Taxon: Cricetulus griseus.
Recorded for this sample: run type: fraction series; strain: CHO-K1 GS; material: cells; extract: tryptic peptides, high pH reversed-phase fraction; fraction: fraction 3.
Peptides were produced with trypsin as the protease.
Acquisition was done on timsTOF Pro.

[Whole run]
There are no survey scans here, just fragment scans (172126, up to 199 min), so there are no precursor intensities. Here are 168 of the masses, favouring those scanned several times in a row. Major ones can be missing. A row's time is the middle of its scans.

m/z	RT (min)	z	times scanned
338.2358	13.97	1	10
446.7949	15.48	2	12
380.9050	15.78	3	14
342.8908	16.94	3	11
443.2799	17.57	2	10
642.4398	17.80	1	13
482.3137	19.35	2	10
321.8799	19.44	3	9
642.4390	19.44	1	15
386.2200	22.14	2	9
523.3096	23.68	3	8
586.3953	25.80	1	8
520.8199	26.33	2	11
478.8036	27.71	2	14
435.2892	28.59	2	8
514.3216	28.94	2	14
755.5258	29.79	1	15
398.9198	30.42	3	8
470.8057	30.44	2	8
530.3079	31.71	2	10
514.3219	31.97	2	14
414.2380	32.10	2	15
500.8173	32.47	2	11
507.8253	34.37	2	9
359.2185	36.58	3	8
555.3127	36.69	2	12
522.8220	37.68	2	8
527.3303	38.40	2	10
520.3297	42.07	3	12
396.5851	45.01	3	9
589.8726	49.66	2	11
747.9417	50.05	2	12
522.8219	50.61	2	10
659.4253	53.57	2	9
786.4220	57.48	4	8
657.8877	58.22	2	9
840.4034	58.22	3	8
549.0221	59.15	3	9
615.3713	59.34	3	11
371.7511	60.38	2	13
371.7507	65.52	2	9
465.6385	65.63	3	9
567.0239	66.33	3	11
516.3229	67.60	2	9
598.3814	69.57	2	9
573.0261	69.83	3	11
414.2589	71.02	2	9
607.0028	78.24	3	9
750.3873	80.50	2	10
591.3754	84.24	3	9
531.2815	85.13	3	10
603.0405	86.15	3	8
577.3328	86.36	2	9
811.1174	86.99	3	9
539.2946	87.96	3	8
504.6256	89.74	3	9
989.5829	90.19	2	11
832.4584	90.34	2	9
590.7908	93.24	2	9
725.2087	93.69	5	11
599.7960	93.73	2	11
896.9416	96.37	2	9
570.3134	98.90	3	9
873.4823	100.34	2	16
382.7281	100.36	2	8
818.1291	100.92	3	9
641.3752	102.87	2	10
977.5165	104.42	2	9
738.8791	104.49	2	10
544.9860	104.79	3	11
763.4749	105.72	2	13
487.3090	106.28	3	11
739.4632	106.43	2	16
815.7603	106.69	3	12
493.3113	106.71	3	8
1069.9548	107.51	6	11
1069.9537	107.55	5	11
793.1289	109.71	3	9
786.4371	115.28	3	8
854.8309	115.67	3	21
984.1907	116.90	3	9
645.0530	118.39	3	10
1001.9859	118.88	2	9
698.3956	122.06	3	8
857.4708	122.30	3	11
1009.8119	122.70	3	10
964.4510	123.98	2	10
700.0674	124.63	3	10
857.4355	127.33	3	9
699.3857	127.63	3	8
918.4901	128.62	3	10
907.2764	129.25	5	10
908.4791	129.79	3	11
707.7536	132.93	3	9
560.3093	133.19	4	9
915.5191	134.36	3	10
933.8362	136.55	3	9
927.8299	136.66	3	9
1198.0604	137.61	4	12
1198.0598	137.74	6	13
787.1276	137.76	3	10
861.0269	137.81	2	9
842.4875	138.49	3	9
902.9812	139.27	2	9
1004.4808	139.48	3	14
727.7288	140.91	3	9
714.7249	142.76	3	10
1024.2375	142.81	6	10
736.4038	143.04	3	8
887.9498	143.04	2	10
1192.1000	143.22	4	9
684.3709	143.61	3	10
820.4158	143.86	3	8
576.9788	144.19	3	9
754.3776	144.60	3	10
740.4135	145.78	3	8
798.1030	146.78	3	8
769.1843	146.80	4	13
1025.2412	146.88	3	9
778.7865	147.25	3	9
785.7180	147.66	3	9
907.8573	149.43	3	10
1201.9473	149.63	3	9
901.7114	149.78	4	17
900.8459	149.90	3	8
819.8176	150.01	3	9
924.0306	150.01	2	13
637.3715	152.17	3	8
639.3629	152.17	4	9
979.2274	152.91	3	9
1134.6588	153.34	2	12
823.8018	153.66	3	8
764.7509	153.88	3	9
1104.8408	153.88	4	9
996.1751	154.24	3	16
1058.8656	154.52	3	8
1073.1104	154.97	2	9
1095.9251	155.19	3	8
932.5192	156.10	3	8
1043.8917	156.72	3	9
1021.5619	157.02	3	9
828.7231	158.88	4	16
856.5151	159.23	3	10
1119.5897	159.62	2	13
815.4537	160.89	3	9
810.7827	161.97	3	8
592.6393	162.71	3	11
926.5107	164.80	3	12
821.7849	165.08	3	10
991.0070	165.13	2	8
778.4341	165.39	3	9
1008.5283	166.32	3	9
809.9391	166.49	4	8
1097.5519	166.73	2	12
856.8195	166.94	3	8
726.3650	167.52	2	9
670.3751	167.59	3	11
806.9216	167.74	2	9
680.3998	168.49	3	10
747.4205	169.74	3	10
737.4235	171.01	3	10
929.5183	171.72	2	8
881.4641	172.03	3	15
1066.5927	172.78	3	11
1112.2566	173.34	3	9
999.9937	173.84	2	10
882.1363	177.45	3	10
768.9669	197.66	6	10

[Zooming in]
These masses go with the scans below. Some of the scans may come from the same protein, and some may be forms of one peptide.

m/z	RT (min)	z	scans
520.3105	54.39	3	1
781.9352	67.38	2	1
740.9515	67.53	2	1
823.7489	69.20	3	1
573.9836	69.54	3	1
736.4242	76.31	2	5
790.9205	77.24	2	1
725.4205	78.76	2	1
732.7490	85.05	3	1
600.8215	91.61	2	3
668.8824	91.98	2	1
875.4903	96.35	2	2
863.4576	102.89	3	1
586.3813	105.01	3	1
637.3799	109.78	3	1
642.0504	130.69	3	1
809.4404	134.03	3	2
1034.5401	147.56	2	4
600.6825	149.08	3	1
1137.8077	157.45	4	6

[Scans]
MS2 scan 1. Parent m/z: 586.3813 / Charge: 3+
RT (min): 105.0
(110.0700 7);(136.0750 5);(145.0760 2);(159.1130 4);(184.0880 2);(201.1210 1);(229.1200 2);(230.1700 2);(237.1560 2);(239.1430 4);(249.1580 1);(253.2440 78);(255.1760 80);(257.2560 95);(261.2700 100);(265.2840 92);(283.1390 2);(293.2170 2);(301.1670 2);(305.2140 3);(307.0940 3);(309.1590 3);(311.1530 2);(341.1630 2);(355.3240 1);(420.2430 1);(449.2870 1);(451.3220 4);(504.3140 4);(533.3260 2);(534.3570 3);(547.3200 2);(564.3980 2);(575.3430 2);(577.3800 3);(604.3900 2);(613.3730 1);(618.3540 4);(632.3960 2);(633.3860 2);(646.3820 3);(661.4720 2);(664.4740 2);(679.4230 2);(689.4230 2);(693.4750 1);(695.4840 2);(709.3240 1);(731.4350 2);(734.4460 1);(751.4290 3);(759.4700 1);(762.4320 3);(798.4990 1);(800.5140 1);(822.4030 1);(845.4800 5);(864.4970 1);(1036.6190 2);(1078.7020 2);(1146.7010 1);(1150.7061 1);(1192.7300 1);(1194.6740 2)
Ion assignments: 451.3220: y1 +K[+304.2071] | 564.3980: y2 +L | 679.4230: y3 +D | 420.2430: b1 +[+304.2071]-D | 533.3260: b2 +L | 1078.7020: b4 +IK[+304.2071] | 604.3900: y5-NH3 2+ | 305.2140: tag ion
Possible identities:
#1 [+304.2071]-DLIK[+304.2071]DLK[+304.2071], 50%
#2 [+304.2071]-DLVK[+304.2071]EIK[+304.2071], 5%
#3 other, 45%
More than one peptide fits the precursor and some of the fragments.

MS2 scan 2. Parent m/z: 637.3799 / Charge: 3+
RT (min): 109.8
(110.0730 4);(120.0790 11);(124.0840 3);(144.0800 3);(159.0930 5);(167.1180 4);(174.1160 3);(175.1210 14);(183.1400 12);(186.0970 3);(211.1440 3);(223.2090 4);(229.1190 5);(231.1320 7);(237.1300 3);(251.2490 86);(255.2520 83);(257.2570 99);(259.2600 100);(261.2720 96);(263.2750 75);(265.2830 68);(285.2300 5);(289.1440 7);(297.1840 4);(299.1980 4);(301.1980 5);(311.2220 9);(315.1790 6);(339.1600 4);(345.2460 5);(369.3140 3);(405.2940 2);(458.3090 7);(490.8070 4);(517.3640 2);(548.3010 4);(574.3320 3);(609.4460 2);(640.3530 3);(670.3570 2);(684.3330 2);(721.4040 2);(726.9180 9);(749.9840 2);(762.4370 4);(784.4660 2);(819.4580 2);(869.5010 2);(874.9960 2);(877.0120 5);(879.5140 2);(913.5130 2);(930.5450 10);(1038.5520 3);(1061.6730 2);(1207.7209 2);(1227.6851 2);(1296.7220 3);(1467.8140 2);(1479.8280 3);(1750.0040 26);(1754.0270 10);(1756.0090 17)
Ion assignments: 175.1210: y1 +R | 458.3090: y4 +AVI | 930.5450: y8 | 548.3010: b2 +[+304.2071]-QD | 490.8070: b3 2+ +K[+304.2071] | 726.9180: b7 2+ | 762.4370: b8 2+ +A | 913.5130: y8-NH3 | 120.0790: Imm-F
Possible identities:
#1 [+304.2071]-QDK[+304.2071]PLFDAVIR, 90%
Protein: Protein timeless-like (I79_013483, G3HRN7)

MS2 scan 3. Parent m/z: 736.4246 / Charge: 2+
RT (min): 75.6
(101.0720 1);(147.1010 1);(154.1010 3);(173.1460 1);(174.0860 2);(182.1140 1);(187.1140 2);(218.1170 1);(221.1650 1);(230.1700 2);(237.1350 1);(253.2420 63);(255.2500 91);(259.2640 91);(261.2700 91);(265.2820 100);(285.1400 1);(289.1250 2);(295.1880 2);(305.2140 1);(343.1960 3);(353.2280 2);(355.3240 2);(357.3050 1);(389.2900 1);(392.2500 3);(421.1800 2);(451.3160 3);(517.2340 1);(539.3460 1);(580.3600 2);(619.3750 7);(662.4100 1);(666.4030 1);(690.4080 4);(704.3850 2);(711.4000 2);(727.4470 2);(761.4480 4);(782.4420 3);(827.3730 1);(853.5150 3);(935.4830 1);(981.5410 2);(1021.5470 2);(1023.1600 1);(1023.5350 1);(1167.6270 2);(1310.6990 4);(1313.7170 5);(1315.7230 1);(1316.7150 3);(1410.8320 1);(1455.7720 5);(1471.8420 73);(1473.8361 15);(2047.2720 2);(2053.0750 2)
Ion assignments: 451.3160: y1 +K[+304.2071] | 580.3600: y2 +E | 711.4000: y3 +M | 782.4420: y4 +A | 981.5410: y6 +QA | 392.2500: b1 +[+304.2071]-S | 619.3750: b3 +VQ | 690.4080: b4 +A | 761.4480: b5 +A | 1021.5470: b7 +ME | 1471.8420: precursor | 101.0720: Imm-Q | 305.2140: tag ion
Possible identities:
#1 [+304.2071]-SVQAAMEK[+304.2071], 90%
Protein: Delta(3,5)-Delta(2,4)-dienoyl-CoA isomerase, mitochondrial (Ech1, A0A8C2QK02)

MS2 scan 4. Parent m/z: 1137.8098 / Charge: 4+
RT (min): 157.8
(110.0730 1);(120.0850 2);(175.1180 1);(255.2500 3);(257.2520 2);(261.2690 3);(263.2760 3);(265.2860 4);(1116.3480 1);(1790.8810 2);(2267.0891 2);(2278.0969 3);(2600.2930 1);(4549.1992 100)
Ion assignments: no ion series assigned
Possible identities: no reliable match

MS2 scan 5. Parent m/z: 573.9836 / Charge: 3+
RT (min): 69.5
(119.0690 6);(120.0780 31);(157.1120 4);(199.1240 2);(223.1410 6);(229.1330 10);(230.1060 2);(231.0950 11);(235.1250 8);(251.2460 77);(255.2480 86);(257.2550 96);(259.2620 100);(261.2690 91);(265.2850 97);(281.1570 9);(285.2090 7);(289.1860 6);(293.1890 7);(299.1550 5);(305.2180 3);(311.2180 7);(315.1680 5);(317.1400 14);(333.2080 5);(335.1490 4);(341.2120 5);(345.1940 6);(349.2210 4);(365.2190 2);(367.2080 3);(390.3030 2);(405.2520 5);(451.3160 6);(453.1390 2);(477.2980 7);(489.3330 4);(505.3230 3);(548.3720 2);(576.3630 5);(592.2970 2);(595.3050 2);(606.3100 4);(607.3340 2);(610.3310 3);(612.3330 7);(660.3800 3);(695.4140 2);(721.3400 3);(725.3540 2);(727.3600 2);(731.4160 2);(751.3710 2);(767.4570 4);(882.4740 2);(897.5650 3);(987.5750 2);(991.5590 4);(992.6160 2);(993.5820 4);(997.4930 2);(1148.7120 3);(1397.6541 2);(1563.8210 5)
Ion assignments: 451.3160: y1 +K[+304.2071] | 767.4570: y3 +C[+57.0215]R | 882.4740: y4 +D | 997.4930: y5 +D | 477.2980: b2 +[+304.2071]-TA | 576.3630: b3 +V | 548.3720: a3 | 120.0780: Imm-F
Possible identities:
#1 [+304.2071]-TAVFDDC[+57.0215]RK[+304.2071], 90%
Protein: Syntaxin-binding protein 3 (Stxbp3, G3IK27)

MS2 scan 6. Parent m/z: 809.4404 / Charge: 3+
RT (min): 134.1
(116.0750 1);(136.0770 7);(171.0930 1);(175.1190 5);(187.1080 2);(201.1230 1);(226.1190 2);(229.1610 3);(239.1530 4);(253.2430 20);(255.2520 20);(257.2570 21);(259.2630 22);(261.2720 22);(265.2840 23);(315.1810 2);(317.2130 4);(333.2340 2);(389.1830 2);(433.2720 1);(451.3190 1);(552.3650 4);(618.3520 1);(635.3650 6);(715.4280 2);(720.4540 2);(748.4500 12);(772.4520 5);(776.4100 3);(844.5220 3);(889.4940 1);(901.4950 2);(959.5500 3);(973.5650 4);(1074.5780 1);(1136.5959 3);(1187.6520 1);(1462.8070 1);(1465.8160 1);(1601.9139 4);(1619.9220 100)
Ion assignments: 451.3190: y1 +K[+304.2071] | 552.3650: y2 +T | 715.4280: y3 +Y | 772.4520: y4 +G | 901.4950: y5 +E | 635.3650: b3 +[+304.2071]-TTQ | 748.4500: b4 +I | 973.5650: b6 +PQ | 720.4540: a4 | 136.0770: Imm-Y
Possible identities:
#1 [+304.2071]-TTQIPQYLFEEGYTK[+304.2071], 90%
Protein: RNA helicase (H671_1g3327, A0A061II28)

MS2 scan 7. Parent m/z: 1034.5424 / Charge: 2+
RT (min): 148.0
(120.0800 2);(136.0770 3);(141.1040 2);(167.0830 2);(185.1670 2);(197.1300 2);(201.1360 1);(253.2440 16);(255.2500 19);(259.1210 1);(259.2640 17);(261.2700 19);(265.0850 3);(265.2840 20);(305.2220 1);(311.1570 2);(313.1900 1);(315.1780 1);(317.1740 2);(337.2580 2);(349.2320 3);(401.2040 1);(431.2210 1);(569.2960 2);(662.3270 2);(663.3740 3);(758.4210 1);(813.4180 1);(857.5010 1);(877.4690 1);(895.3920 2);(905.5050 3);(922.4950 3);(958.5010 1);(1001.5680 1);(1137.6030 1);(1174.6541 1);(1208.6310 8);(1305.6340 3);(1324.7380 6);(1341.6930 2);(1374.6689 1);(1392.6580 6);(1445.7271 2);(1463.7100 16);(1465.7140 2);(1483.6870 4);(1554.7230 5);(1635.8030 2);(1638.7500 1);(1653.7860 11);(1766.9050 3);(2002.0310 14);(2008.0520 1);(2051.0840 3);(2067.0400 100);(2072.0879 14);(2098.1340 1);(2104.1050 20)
Ion assignments: no ion series assigned
Possible identities: unassigned

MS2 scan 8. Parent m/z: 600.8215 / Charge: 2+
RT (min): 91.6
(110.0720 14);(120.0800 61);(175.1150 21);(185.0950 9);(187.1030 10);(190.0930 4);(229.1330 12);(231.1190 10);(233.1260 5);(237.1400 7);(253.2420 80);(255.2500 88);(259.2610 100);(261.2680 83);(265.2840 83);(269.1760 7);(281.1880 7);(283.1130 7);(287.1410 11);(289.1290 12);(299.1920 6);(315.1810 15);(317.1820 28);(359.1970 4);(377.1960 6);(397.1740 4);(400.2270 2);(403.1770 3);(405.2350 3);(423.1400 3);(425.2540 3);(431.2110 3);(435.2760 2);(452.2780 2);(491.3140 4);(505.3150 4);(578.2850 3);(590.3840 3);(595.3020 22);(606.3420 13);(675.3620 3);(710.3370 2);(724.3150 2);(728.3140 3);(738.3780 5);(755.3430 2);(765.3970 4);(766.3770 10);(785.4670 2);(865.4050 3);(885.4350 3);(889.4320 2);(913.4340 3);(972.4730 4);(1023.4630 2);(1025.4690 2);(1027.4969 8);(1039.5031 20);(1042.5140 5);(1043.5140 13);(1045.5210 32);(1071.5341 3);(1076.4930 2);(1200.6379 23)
Ion assignments: 435.2760: y3 +FLR | 595.3020: y4 +C[+57.0215] | 710.3370: y5 +D | 491.3140: b2 +[+304.2071]-SV | 606.3420: b3 +D | 766.3770: b4 +C[+57.0215] | 913.4340: b5 +F | 578.2850: y4-NH3 | 738.3780: a4 | 1200.6379: precursor | 120.0800: Imm-F
Possible identities:
#1 [+304.2071]-SVDC[+57.0215]FLR, 90%
Protein: Syntaxin-binding protein 3 (Stxbp3, G3IK27)

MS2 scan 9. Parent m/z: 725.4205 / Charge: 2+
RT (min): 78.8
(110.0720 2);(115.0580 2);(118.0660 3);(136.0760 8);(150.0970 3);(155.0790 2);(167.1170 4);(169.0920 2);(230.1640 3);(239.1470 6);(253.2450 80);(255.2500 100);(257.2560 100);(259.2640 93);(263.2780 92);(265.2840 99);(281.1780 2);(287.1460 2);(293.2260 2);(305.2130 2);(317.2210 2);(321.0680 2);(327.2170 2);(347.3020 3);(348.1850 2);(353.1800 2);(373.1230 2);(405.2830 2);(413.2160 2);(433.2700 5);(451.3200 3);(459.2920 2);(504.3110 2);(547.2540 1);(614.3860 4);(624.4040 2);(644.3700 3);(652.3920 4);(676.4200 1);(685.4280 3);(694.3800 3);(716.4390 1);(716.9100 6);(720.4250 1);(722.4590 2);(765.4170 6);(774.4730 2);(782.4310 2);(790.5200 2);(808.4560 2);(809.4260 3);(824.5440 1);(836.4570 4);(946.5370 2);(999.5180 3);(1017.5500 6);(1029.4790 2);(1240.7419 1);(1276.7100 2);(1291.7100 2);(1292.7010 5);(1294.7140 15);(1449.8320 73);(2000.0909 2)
Ion assignments: 451.3200: y1 +K[+304.2071] | 614.3860: y2 +Y | 685.4280: y3 +A | 946.5370: y5 +FN | 1017.5500: y6 +A | 433.2700: b1 +[+304.2071]-Q | 504.3110: b2 +A | 765.4170: b4 +FN | 836.4570: b5 +A | 999.5180: b6 +Y | 782.4310: y4-NH3 | 405.2830: a1 | 716.9100: precursor-NH3 2+ | 1449.8320: precursor | 136.0760: Imm-Y | 305.2130: tag ion
Possible identities:
#1 [+304.2071]-QAFNAYK[+304.2071], 90%
Protein: Pre-mRNA-processing factor 40 homolog A (Prpf40a, A0A9J7G865)

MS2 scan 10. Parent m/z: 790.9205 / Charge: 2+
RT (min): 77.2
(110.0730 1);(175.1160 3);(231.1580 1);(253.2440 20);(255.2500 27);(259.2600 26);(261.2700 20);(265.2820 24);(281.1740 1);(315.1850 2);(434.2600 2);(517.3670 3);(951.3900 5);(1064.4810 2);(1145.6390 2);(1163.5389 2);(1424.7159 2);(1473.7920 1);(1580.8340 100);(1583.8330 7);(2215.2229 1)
Ion assignments: 175.1160: y1 +R | 951.3900: y9 | 1064.4810: y10 +I | 1163.5389: y11 +V | 517.3670: b2 +[+304.2071]-LV | 1580.8340: precursor
Possible identities:
#1 [+304.2071]-LVIGGAQESC[+57.0215]SR, 90%
Protein: RNA helicase (H671_1g3327, A0A061II28)

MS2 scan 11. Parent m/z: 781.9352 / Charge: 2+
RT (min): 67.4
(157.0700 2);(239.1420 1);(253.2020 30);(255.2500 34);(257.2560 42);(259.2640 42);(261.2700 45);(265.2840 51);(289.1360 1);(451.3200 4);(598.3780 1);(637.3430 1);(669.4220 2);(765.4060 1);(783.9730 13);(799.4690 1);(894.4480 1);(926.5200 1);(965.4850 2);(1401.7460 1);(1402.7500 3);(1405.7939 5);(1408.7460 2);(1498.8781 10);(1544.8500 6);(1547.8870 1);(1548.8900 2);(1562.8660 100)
Ion assignments: 451.3200: y1 +K[+304.2071] | 598.3780: y2 +F | 669.4220: y3 +A | 926.5200: y5 +QE | 637.3430: b4 | 765.4060: b5 +Q | 894.4480: b6 +E | 965.4850: b7 +A | 1562.8660: precursor
Possible identities:
#1 [+304.2071]-SSSAQEAFK[+304.2071], 85%
#2 other, 15%
Protein: Delta(3,5)-Delta(2,4)-dienoyl-CoA isomerase, mitochondrial (Ech1, A0A8C2QK02)

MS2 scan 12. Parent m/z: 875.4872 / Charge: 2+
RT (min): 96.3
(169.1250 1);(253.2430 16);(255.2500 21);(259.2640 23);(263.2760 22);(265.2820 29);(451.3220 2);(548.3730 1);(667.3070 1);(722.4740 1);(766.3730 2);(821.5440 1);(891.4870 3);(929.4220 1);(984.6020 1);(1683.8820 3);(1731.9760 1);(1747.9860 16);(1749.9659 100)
Ion assignments: 451.3220: y1 +K[+304.2071] | 722.4740: y4 +GTL | 821.5440: y5 +V | 984.6020: y6 +Y | 667.3070: b3 +[+304.2071]-C[+57.0215]SD | 766.3730: b4 +V | 929.4220: b5 +Y | 1749.9659: precursor
Possible identities:
#1 [+304.2071]-C[+57.0215]SDVYVGTLK[+304.2071], 90%
Protein: Zinc transporter (Slc30a7, G3ID61)

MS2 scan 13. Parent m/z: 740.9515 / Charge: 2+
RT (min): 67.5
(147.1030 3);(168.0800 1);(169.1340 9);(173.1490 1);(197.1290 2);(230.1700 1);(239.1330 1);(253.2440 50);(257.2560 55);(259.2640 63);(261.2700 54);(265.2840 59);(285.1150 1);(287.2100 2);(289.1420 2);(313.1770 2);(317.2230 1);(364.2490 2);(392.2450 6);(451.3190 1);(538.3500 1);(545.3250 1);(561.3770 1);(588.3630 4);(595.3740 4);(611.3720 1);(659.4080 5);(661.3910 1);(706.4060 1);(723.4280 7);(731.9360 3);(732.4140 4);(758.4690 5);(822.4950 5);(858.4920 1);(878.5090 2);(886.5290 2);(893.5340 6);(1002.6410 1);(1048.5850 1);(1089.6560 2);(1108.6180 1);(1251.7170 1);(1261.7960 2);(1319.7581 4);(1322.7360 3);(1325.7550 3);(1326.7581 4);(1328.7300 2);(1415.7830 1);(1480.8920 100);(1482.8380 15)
Ion assignments: 451.3190: y1 +K[+304.2071] | 538.3500: y2 +S | 595.3740: y3 +G | 723.4280: y4 +Q | 822.4950: y5 +V | 893.5340: y6 +A | 1089.6560: y8 +PV | 545.3250: y8 2+ | 392.2450: b1 +[+304.2071]-S | 588.3630: b3 +PV | 659.4080: b4 +A | 758.4690: b5 +V | 886.5290: b6 +Q | 706.4060: y4-NH3 | 364.2490: a1 | 731.9360: precursor-H2O 2+ | 1480.8920: precursor
Possible identities:
#1 [+304.2071]-SPVAVQGSK[+304.2071], 90%
Protein: Delta(3,5)-Delta(2,4)-dienoyl-CoA isomerase, mitochondrial (Ech1, A0A8C2QK02)

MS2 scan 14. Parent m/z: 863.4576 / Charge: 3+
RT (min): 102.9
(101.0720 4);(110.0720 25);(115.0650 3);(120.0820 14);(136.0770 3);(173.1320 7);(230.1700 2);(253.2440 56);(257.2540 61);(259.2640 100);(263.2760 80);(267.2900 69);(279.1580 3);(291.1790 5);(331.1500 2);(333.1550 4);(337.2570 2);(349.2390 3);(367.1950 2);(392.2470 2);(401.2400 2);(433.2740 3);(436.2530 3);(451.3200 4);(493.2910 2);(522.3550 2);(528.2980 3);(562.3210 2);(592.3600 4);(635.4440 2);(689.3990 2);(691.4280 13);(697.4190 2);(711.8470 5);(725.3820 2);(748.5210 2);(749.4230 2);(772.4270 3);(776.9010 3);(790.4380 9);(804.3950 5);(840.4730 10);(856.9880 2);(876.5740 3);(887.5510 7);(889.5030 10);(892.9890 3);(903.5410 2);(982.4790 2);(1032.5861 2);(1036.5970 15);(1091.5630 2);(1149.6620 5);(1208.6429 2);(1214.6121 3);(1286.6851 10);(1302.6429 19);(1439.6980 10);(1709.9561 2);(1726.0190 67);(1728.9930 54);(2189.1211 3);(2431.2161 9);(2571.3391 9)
Ion assignments: 528.2980: y4 | 804.3950: y6 +FE | 1091.5630: y9 +SSL | 1302.6429: y11 +PN | 1439.6980: y12 +H | 776.9010: y13 2+ +I | 433.2740: b1 +[+304.2071]-Q | 689.3990: b3 +QQ | 790.4380: b4 +T | 889.5030: b5 +V | 1149.6620: b7 +FI | 749.4230: b10 2+ +HPN | 892.9890: b13 2+ +SSL | 2189.1211: b16 +FEQ | 711.8470: y12-NH3 2+ | 772.4270: b4-H2O | 101.0720: Imm-Q | 110.0720: Imm-H | 120.0820: Imm-F
Possible identities:
#1 [+304.2071]-QQQTVFIHPNSSLFEQQPR, 99%
Protein: RNA helicase (H671_1g3327, A0A061II28)
Probable second peptide in the scan: [+304.2071]-STVVPVPYEK[+304.2071], 2+, precursor 864.01. Ions: 451.3200: y1 | 592.3600: b3 | 691.4280: b4 | 887.5510: b6 | 1036.5970: y6

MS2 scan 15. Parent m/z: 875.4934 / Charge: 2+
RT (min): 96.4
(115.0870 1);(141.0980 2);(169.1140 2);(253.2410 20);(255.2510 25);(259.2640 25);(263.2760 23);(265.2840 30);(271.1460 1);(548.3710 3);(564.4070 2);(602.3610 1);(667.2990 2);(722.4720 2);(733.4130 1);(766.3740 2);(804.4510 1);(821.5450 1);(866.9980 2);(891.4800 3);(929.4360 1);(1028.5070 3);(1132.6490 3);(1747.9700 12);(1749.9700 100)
Same precursor as scan 12 and at about the same time. The peaks in common include that scan's b3, b4, b5, y4 and y5.
Ion assignments: 564.4070: y2 +LK[+304.2071] | 722.4720: y4 +GT | 821.5450: y5 +V | 667.2990: b3 +[+304.2071]-C[+57.0215]SD | 766.3740: b4 +V | 929.4360: b5 +Y | 1028.5070: b6 +V | 1749.9700: precursor
Possible identities:
#1 [+304.2071]-C[+57.0215]SDVYVGTLK[+304.2071], 85%
#2 other, 15%
Protein: Zinc transporter (Slc30a7, G3ID61)

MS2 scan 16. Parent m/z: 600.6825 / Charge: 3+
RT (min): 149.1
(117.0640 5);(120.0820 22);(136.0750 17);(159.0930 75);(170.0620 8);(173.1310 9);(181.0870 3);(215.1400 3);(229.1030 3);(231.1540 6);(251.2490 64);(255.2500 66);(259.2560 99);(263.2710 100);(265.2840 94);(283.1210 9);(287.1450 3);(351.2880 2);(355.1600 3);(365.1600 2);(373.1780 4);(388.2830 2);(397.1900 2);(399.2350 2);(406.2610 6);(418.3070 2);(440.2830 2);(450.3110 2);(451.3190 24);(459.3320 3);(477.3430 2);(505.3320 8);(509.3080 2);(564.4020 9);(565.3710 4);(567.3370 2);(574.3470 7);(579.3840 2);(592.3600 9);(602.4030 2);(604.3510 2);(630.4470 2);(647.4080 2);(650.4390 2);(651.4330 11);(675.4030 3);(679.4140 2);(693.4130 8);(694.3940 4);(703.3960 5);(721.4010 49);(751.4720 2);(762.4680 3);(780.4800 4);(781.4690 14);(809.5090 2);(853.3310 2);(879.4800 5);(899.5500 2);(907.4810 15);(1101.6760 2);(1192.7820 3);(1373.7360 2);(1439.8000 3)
Ion assignments: 451.3190: y1 +K[+304.2071] | 564.4020: y2 +I | 651.4330: y3 +S | 780.4800: y4 +E | 406.2610: b1 +[+304.2071]-T | 505.3320: b2 +V | 592.3600: b3 +S | 721.4010: b4 +E | 907.4810: b5 +W | 762.4680: y4-H2O | 574.3470: b3-H2O | 703.3960: b4-H2O | 159.0930: Imm-W
Possible identities:
#1 [+304.2071]-TVSEWLESIK[+304.2071], 99%
Protein: Ephrin type-A receptor 2 (Epha2, A0A9J7FB39)

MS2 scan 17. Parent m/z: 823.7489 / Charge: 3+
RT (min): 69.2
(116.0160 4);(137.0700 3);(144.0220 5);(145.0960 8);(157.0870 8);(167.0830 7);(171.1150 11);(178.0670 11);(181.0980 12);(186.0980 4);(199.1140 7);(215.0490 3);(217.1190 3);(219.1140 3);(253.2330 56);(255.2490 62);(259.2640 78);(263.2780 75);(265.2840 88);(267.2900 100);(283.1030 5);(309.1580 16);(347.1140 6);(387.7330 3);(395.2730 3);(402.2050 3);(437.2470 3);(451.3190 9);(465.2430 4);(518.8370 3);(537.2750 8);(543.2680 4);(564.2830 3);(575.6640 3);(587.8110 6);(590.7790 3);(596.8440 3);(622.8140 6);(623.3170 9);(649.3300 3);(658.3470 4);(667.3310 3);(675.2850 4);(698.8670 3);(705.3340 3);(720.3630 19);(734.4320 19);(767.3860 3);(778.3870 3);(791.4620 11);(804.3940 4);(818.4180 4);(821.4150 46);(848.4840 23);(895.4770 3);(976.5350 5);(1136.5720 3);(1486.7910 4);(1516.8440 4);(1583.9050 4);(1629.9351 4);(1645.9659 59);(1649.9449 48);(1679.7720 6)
Ion assignments: 451.3190: y1 +K[+304.2071] | 734.4320: y4 +PGE | 791.4620: y5 +G | 848.4840: y6 +G | 976.5350: y7 +Q | 1136.5720: y8 +C[+57.0215] | 465.2430: b1 +[+304.2071]-C[+57.0215] | 649.3300: b3 +PS | 720.3630: b4 +A | 821.4150: b5 +T | 767.3860: y13-H2O 2+ | 437.2470: a1
Possible identities:
#1 [+304.2071]-C[+57.0215]PSATPTATAAC[+57.0215]QGGPGEK[+304.2071], 99%
Protein: Inactive tyrosine-protein kinase PRAG1 (Prag1, A0A9J7J9Y3)

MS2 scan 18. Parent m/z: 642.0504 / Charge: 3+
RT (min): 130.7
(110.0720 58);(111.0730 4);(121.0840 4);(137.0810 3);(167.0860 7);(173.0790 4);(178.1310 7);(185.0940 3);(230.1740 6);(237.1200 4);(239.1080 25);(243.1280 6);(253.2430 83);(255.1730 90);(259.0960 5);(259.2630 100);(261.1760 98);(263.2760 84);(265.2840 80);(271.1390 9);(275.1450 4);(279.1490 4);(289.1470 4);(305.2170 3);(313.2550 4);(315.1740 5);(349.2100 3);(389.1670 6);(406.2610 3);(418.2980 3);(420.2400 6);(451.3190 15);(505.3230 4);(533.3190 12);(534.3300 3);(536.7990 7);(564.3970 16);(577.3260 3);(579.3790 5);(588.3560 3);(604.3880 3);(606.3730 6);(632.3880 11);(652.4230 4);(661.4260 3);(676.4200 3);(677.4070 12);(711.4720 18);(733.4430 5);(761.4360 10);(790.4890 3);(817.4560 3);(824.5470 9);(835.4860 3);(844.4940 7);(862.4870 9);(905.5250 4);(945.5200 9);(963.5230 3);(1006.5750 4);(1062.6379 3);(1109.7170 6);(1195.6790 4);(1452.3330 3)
Ion assignments: 451.3190: y1 +K[+304.2071] | 564.3970: y2 +L | 711.4720: y3 +F | 824.5470: y4 +L | 1062.6379: y6 +TH | 420.2400: b1 +[+304.2071]-D | 533.3190: b2 +L | 632.3880: b3 +V | 761.4360: b4 +E | 862.4870: b5 +T | 963.5230: b6 +T | 945.5200: b6-H2O | 1195.6790: b8-H2O | 505.3230: a2 | 604.3880: a3 | 110.0720: Imm-H
Possible identities:
#1 [+304.2071]-DLVETTHLFLK[+304.2071], 99%
Protein: Protein timeless-like (I79_013483, G3HRN7)

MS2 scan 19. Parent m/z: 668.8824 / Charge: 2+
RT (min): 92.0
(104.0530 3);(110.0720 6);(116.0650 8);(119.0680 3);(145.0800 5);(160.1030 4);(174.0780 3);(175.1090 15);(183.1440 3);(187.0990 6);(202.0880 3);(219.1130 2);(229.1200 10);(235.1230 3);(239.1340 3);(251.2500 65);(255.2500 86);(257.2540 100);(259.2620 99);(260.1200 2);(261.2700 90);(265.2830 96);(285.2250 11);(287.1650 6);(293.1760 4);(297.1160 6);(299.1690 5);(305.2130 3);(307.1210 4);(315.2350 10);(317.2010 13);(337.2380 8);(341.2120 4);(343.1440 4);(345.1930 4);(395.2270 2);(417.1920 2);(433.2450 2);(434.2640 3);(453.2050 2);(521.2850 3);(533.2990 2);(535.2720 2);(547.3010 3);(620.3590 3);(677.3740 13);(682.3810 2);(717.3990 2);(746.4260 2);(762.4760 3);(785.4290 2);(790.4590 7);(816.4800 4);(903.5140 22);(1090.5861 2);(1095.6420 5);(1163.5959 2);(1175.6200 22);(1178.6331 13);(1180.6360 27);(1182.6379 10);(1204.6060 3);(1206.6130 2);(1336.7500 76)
Ion assignments: 547.3010: y4 | 717.3990: y6 +GI | 816.4800: y7 +V | 903.5140: y8 +S | 434.2640: b1 +[+304.2071]-E | 521.2850: b2 +S | 620.3590: b3 +V | 677.3740: b4 +G | 790.4590: b5 +I | 417.1920: y3-NH3 | 1336.7500: precursor | 104.0530: Imm-M | 305.2130: tag ion
Possible identities:
#1 [+304.2071]-ESVGILMQR, 90%
Protein: Zinc transporter (Slc30a7, G3ID61)

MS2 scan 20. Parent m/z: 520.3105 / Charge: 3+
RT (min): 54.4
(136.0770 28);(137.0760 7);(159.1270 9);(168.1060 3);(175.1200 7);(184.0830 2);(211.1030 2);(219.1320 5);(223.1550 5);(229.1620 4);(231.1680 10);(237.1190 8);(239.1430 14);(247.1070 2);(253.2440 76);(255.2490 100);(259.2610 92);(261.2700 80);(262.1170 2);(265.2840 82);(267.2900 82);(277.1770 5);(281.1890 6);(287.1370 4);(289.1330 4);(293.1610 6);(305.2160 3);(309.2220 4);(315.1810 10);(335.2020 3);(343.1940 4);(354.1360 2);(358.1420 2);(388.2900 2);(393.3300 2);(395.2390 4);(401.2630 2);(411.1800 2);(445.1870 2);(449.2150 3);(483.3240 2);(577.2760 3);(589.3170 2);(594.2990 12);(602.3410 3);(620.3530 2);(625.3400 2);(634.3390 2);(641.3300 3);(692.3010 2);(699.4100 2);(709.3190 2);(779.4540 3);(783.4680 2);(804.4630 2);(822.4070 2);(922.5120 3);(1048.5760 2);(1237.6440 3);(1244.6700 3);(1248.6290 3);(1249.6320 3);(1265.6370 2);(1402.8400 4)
Ion assignments: 175.1200: y1 +R | 594.2990: y4 +QQY | 709.3190: y5 +D | 822.4070: y6 +L | 483.3240: b3 2+ +[+304.2071]-K[+304.2071]LD | 449.2150: y3-NH3 | 577.2760: y4-NH3 | 692.3010: y5-NH3 | 136.0770: Imm-Y | 305.2160: tag ion
Possible identities:
#1 [+304.2071]-K[+304.2071]LDQQYR, 90%
Protein: Sin3 histone deacetylase corepressor complex component SDS3 isoform X2 (Suds3, A0A9J7JPI1)

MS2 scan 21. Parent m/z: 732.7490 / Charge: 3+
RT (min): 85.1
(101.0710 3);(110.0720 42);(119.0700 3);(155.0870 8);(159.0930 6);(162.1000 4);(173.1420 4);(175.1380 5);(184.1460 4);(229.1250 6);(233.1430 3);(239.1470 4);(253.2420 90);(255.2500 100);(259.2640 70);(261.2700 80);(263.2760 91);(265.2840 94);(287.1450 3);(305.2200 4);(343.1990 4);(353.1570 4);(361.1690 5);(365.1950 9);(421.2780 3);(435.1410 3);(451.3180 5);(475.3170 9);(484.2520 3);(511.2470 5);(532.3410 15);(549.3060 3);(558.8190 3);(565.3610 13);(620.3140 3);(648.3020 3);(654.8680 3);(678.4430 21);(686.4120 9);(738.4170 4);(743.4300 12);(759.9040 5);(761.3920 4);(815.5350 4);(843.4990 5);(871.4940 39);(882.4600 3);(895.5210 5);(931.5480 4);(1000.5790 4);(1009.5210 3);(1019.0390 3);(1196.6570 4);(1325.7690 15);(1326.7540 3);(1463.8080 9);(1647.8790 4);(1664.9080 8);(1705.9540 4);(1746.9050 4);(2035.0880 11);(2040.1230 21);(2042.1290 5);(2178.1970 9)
Ion assignments: no ion series assigned
Possible identities: no reliable match

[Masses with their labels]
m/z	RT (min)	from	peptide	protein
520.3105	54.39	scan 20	[+304.2071]-K[+304.2071]LDQQYR	Suds3
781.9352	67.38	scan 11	[+304.2071]-SSSAQEAFK[+304.2071]	Ech1
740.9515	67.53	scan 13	[+304.2071]-SPVAVQGSK[+304.2071]	Ech1
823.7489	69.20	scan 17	[+304.2071]-C[+57.0215]PSATPTATAAC[+57.0215]QGGPGEK[+304.2071]	Prag1
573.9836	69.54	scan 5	[+304.2071]-TAVFDDC[+57.0215]RK[+304.2071]	Stxbp3
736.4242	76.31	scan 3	[+304.2071]-SVQAAMEK[+304.2071]	Ech1
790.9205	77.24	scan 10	[+304.2071]-LVIGGAQESC[+57.0215]SR	RNA helicase (A0A061II28)
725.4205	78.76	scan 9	[+304.2071]-QAFNAYK[+304.2071]	Prpf40a
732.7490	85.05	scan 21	unlabelled	-
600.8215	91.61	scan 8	[+304.2071]-SVDC[+57.0215]FLR	Stxbp3
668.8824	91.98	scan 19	[+304.2071]-ESVGILMQR	Slc30a7
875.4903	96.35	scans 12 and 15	[+304.2071]-C[+57.0215]SDVYVGTLK[+304.2071]	Slc30a7
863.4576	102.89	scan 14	[+304.2071]-QQQTVFIHPNSSLFEQQPR	RNA helicase (A0A061II28)
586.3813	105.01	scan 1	[+304.2071]-DLIK[+304.2071]DLK[+304.2071] (only a guess)	-
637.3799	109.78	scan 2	[+304.2071]-QDK[+304.2071]PLFDAVIR	Protein timeless-like (G3HRN7)
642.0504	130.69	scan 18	[+304.2071]-DLVETTHLFLK[+304.2071]	Protein timeless-like (G3HRN7)
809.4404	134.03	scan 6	[+304.2071]-TTQIPQYLFEEGYTK[+304.2071]	RNA helicase (A0A061II28)
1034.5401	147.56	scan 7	unlabelled	-
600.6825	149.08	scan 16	[+304.2071]-TVSEWLESIK[+304.2071]	Epha2
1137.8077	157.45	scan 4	unlabelled	-

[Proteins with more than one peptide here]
- Scans 2 and 18: 2 peptides of Protein timeless-like (I79_013483, G3HRN7). These scans cover residues 69-79 and 496-506 of its 1200 residues.
- Scans 3, 11 and 13: 3 peptides of Delta(3,5)-Delta(2,4)-dienoyl-CoA isomerase, mitochondrial (Ech1, A0A8C2QK02). These scans cover residues 36-44, 267-275 and 309-316 of its 327 residues.
- Scans 5 and 8: 2 peptides of Syntaxin-binding protein 3 (Stxbp3, G3IK27). These scans cover residues 20-28 and 87-93 of its 593 residues.
- Scans 6, 10 and 14: 3 peptides of RNA helicase (H671_1g3327, A0A061II28). These scans cover residues 153-164, 651-665 and 1092-1110 of its 1169 residues.
- Scans 12, 15 and 19: 2 peptides of Zinc transporter (Slc30a7, G3ID61). These scans cover residues 288-296 and 330-339 of its 376 residues.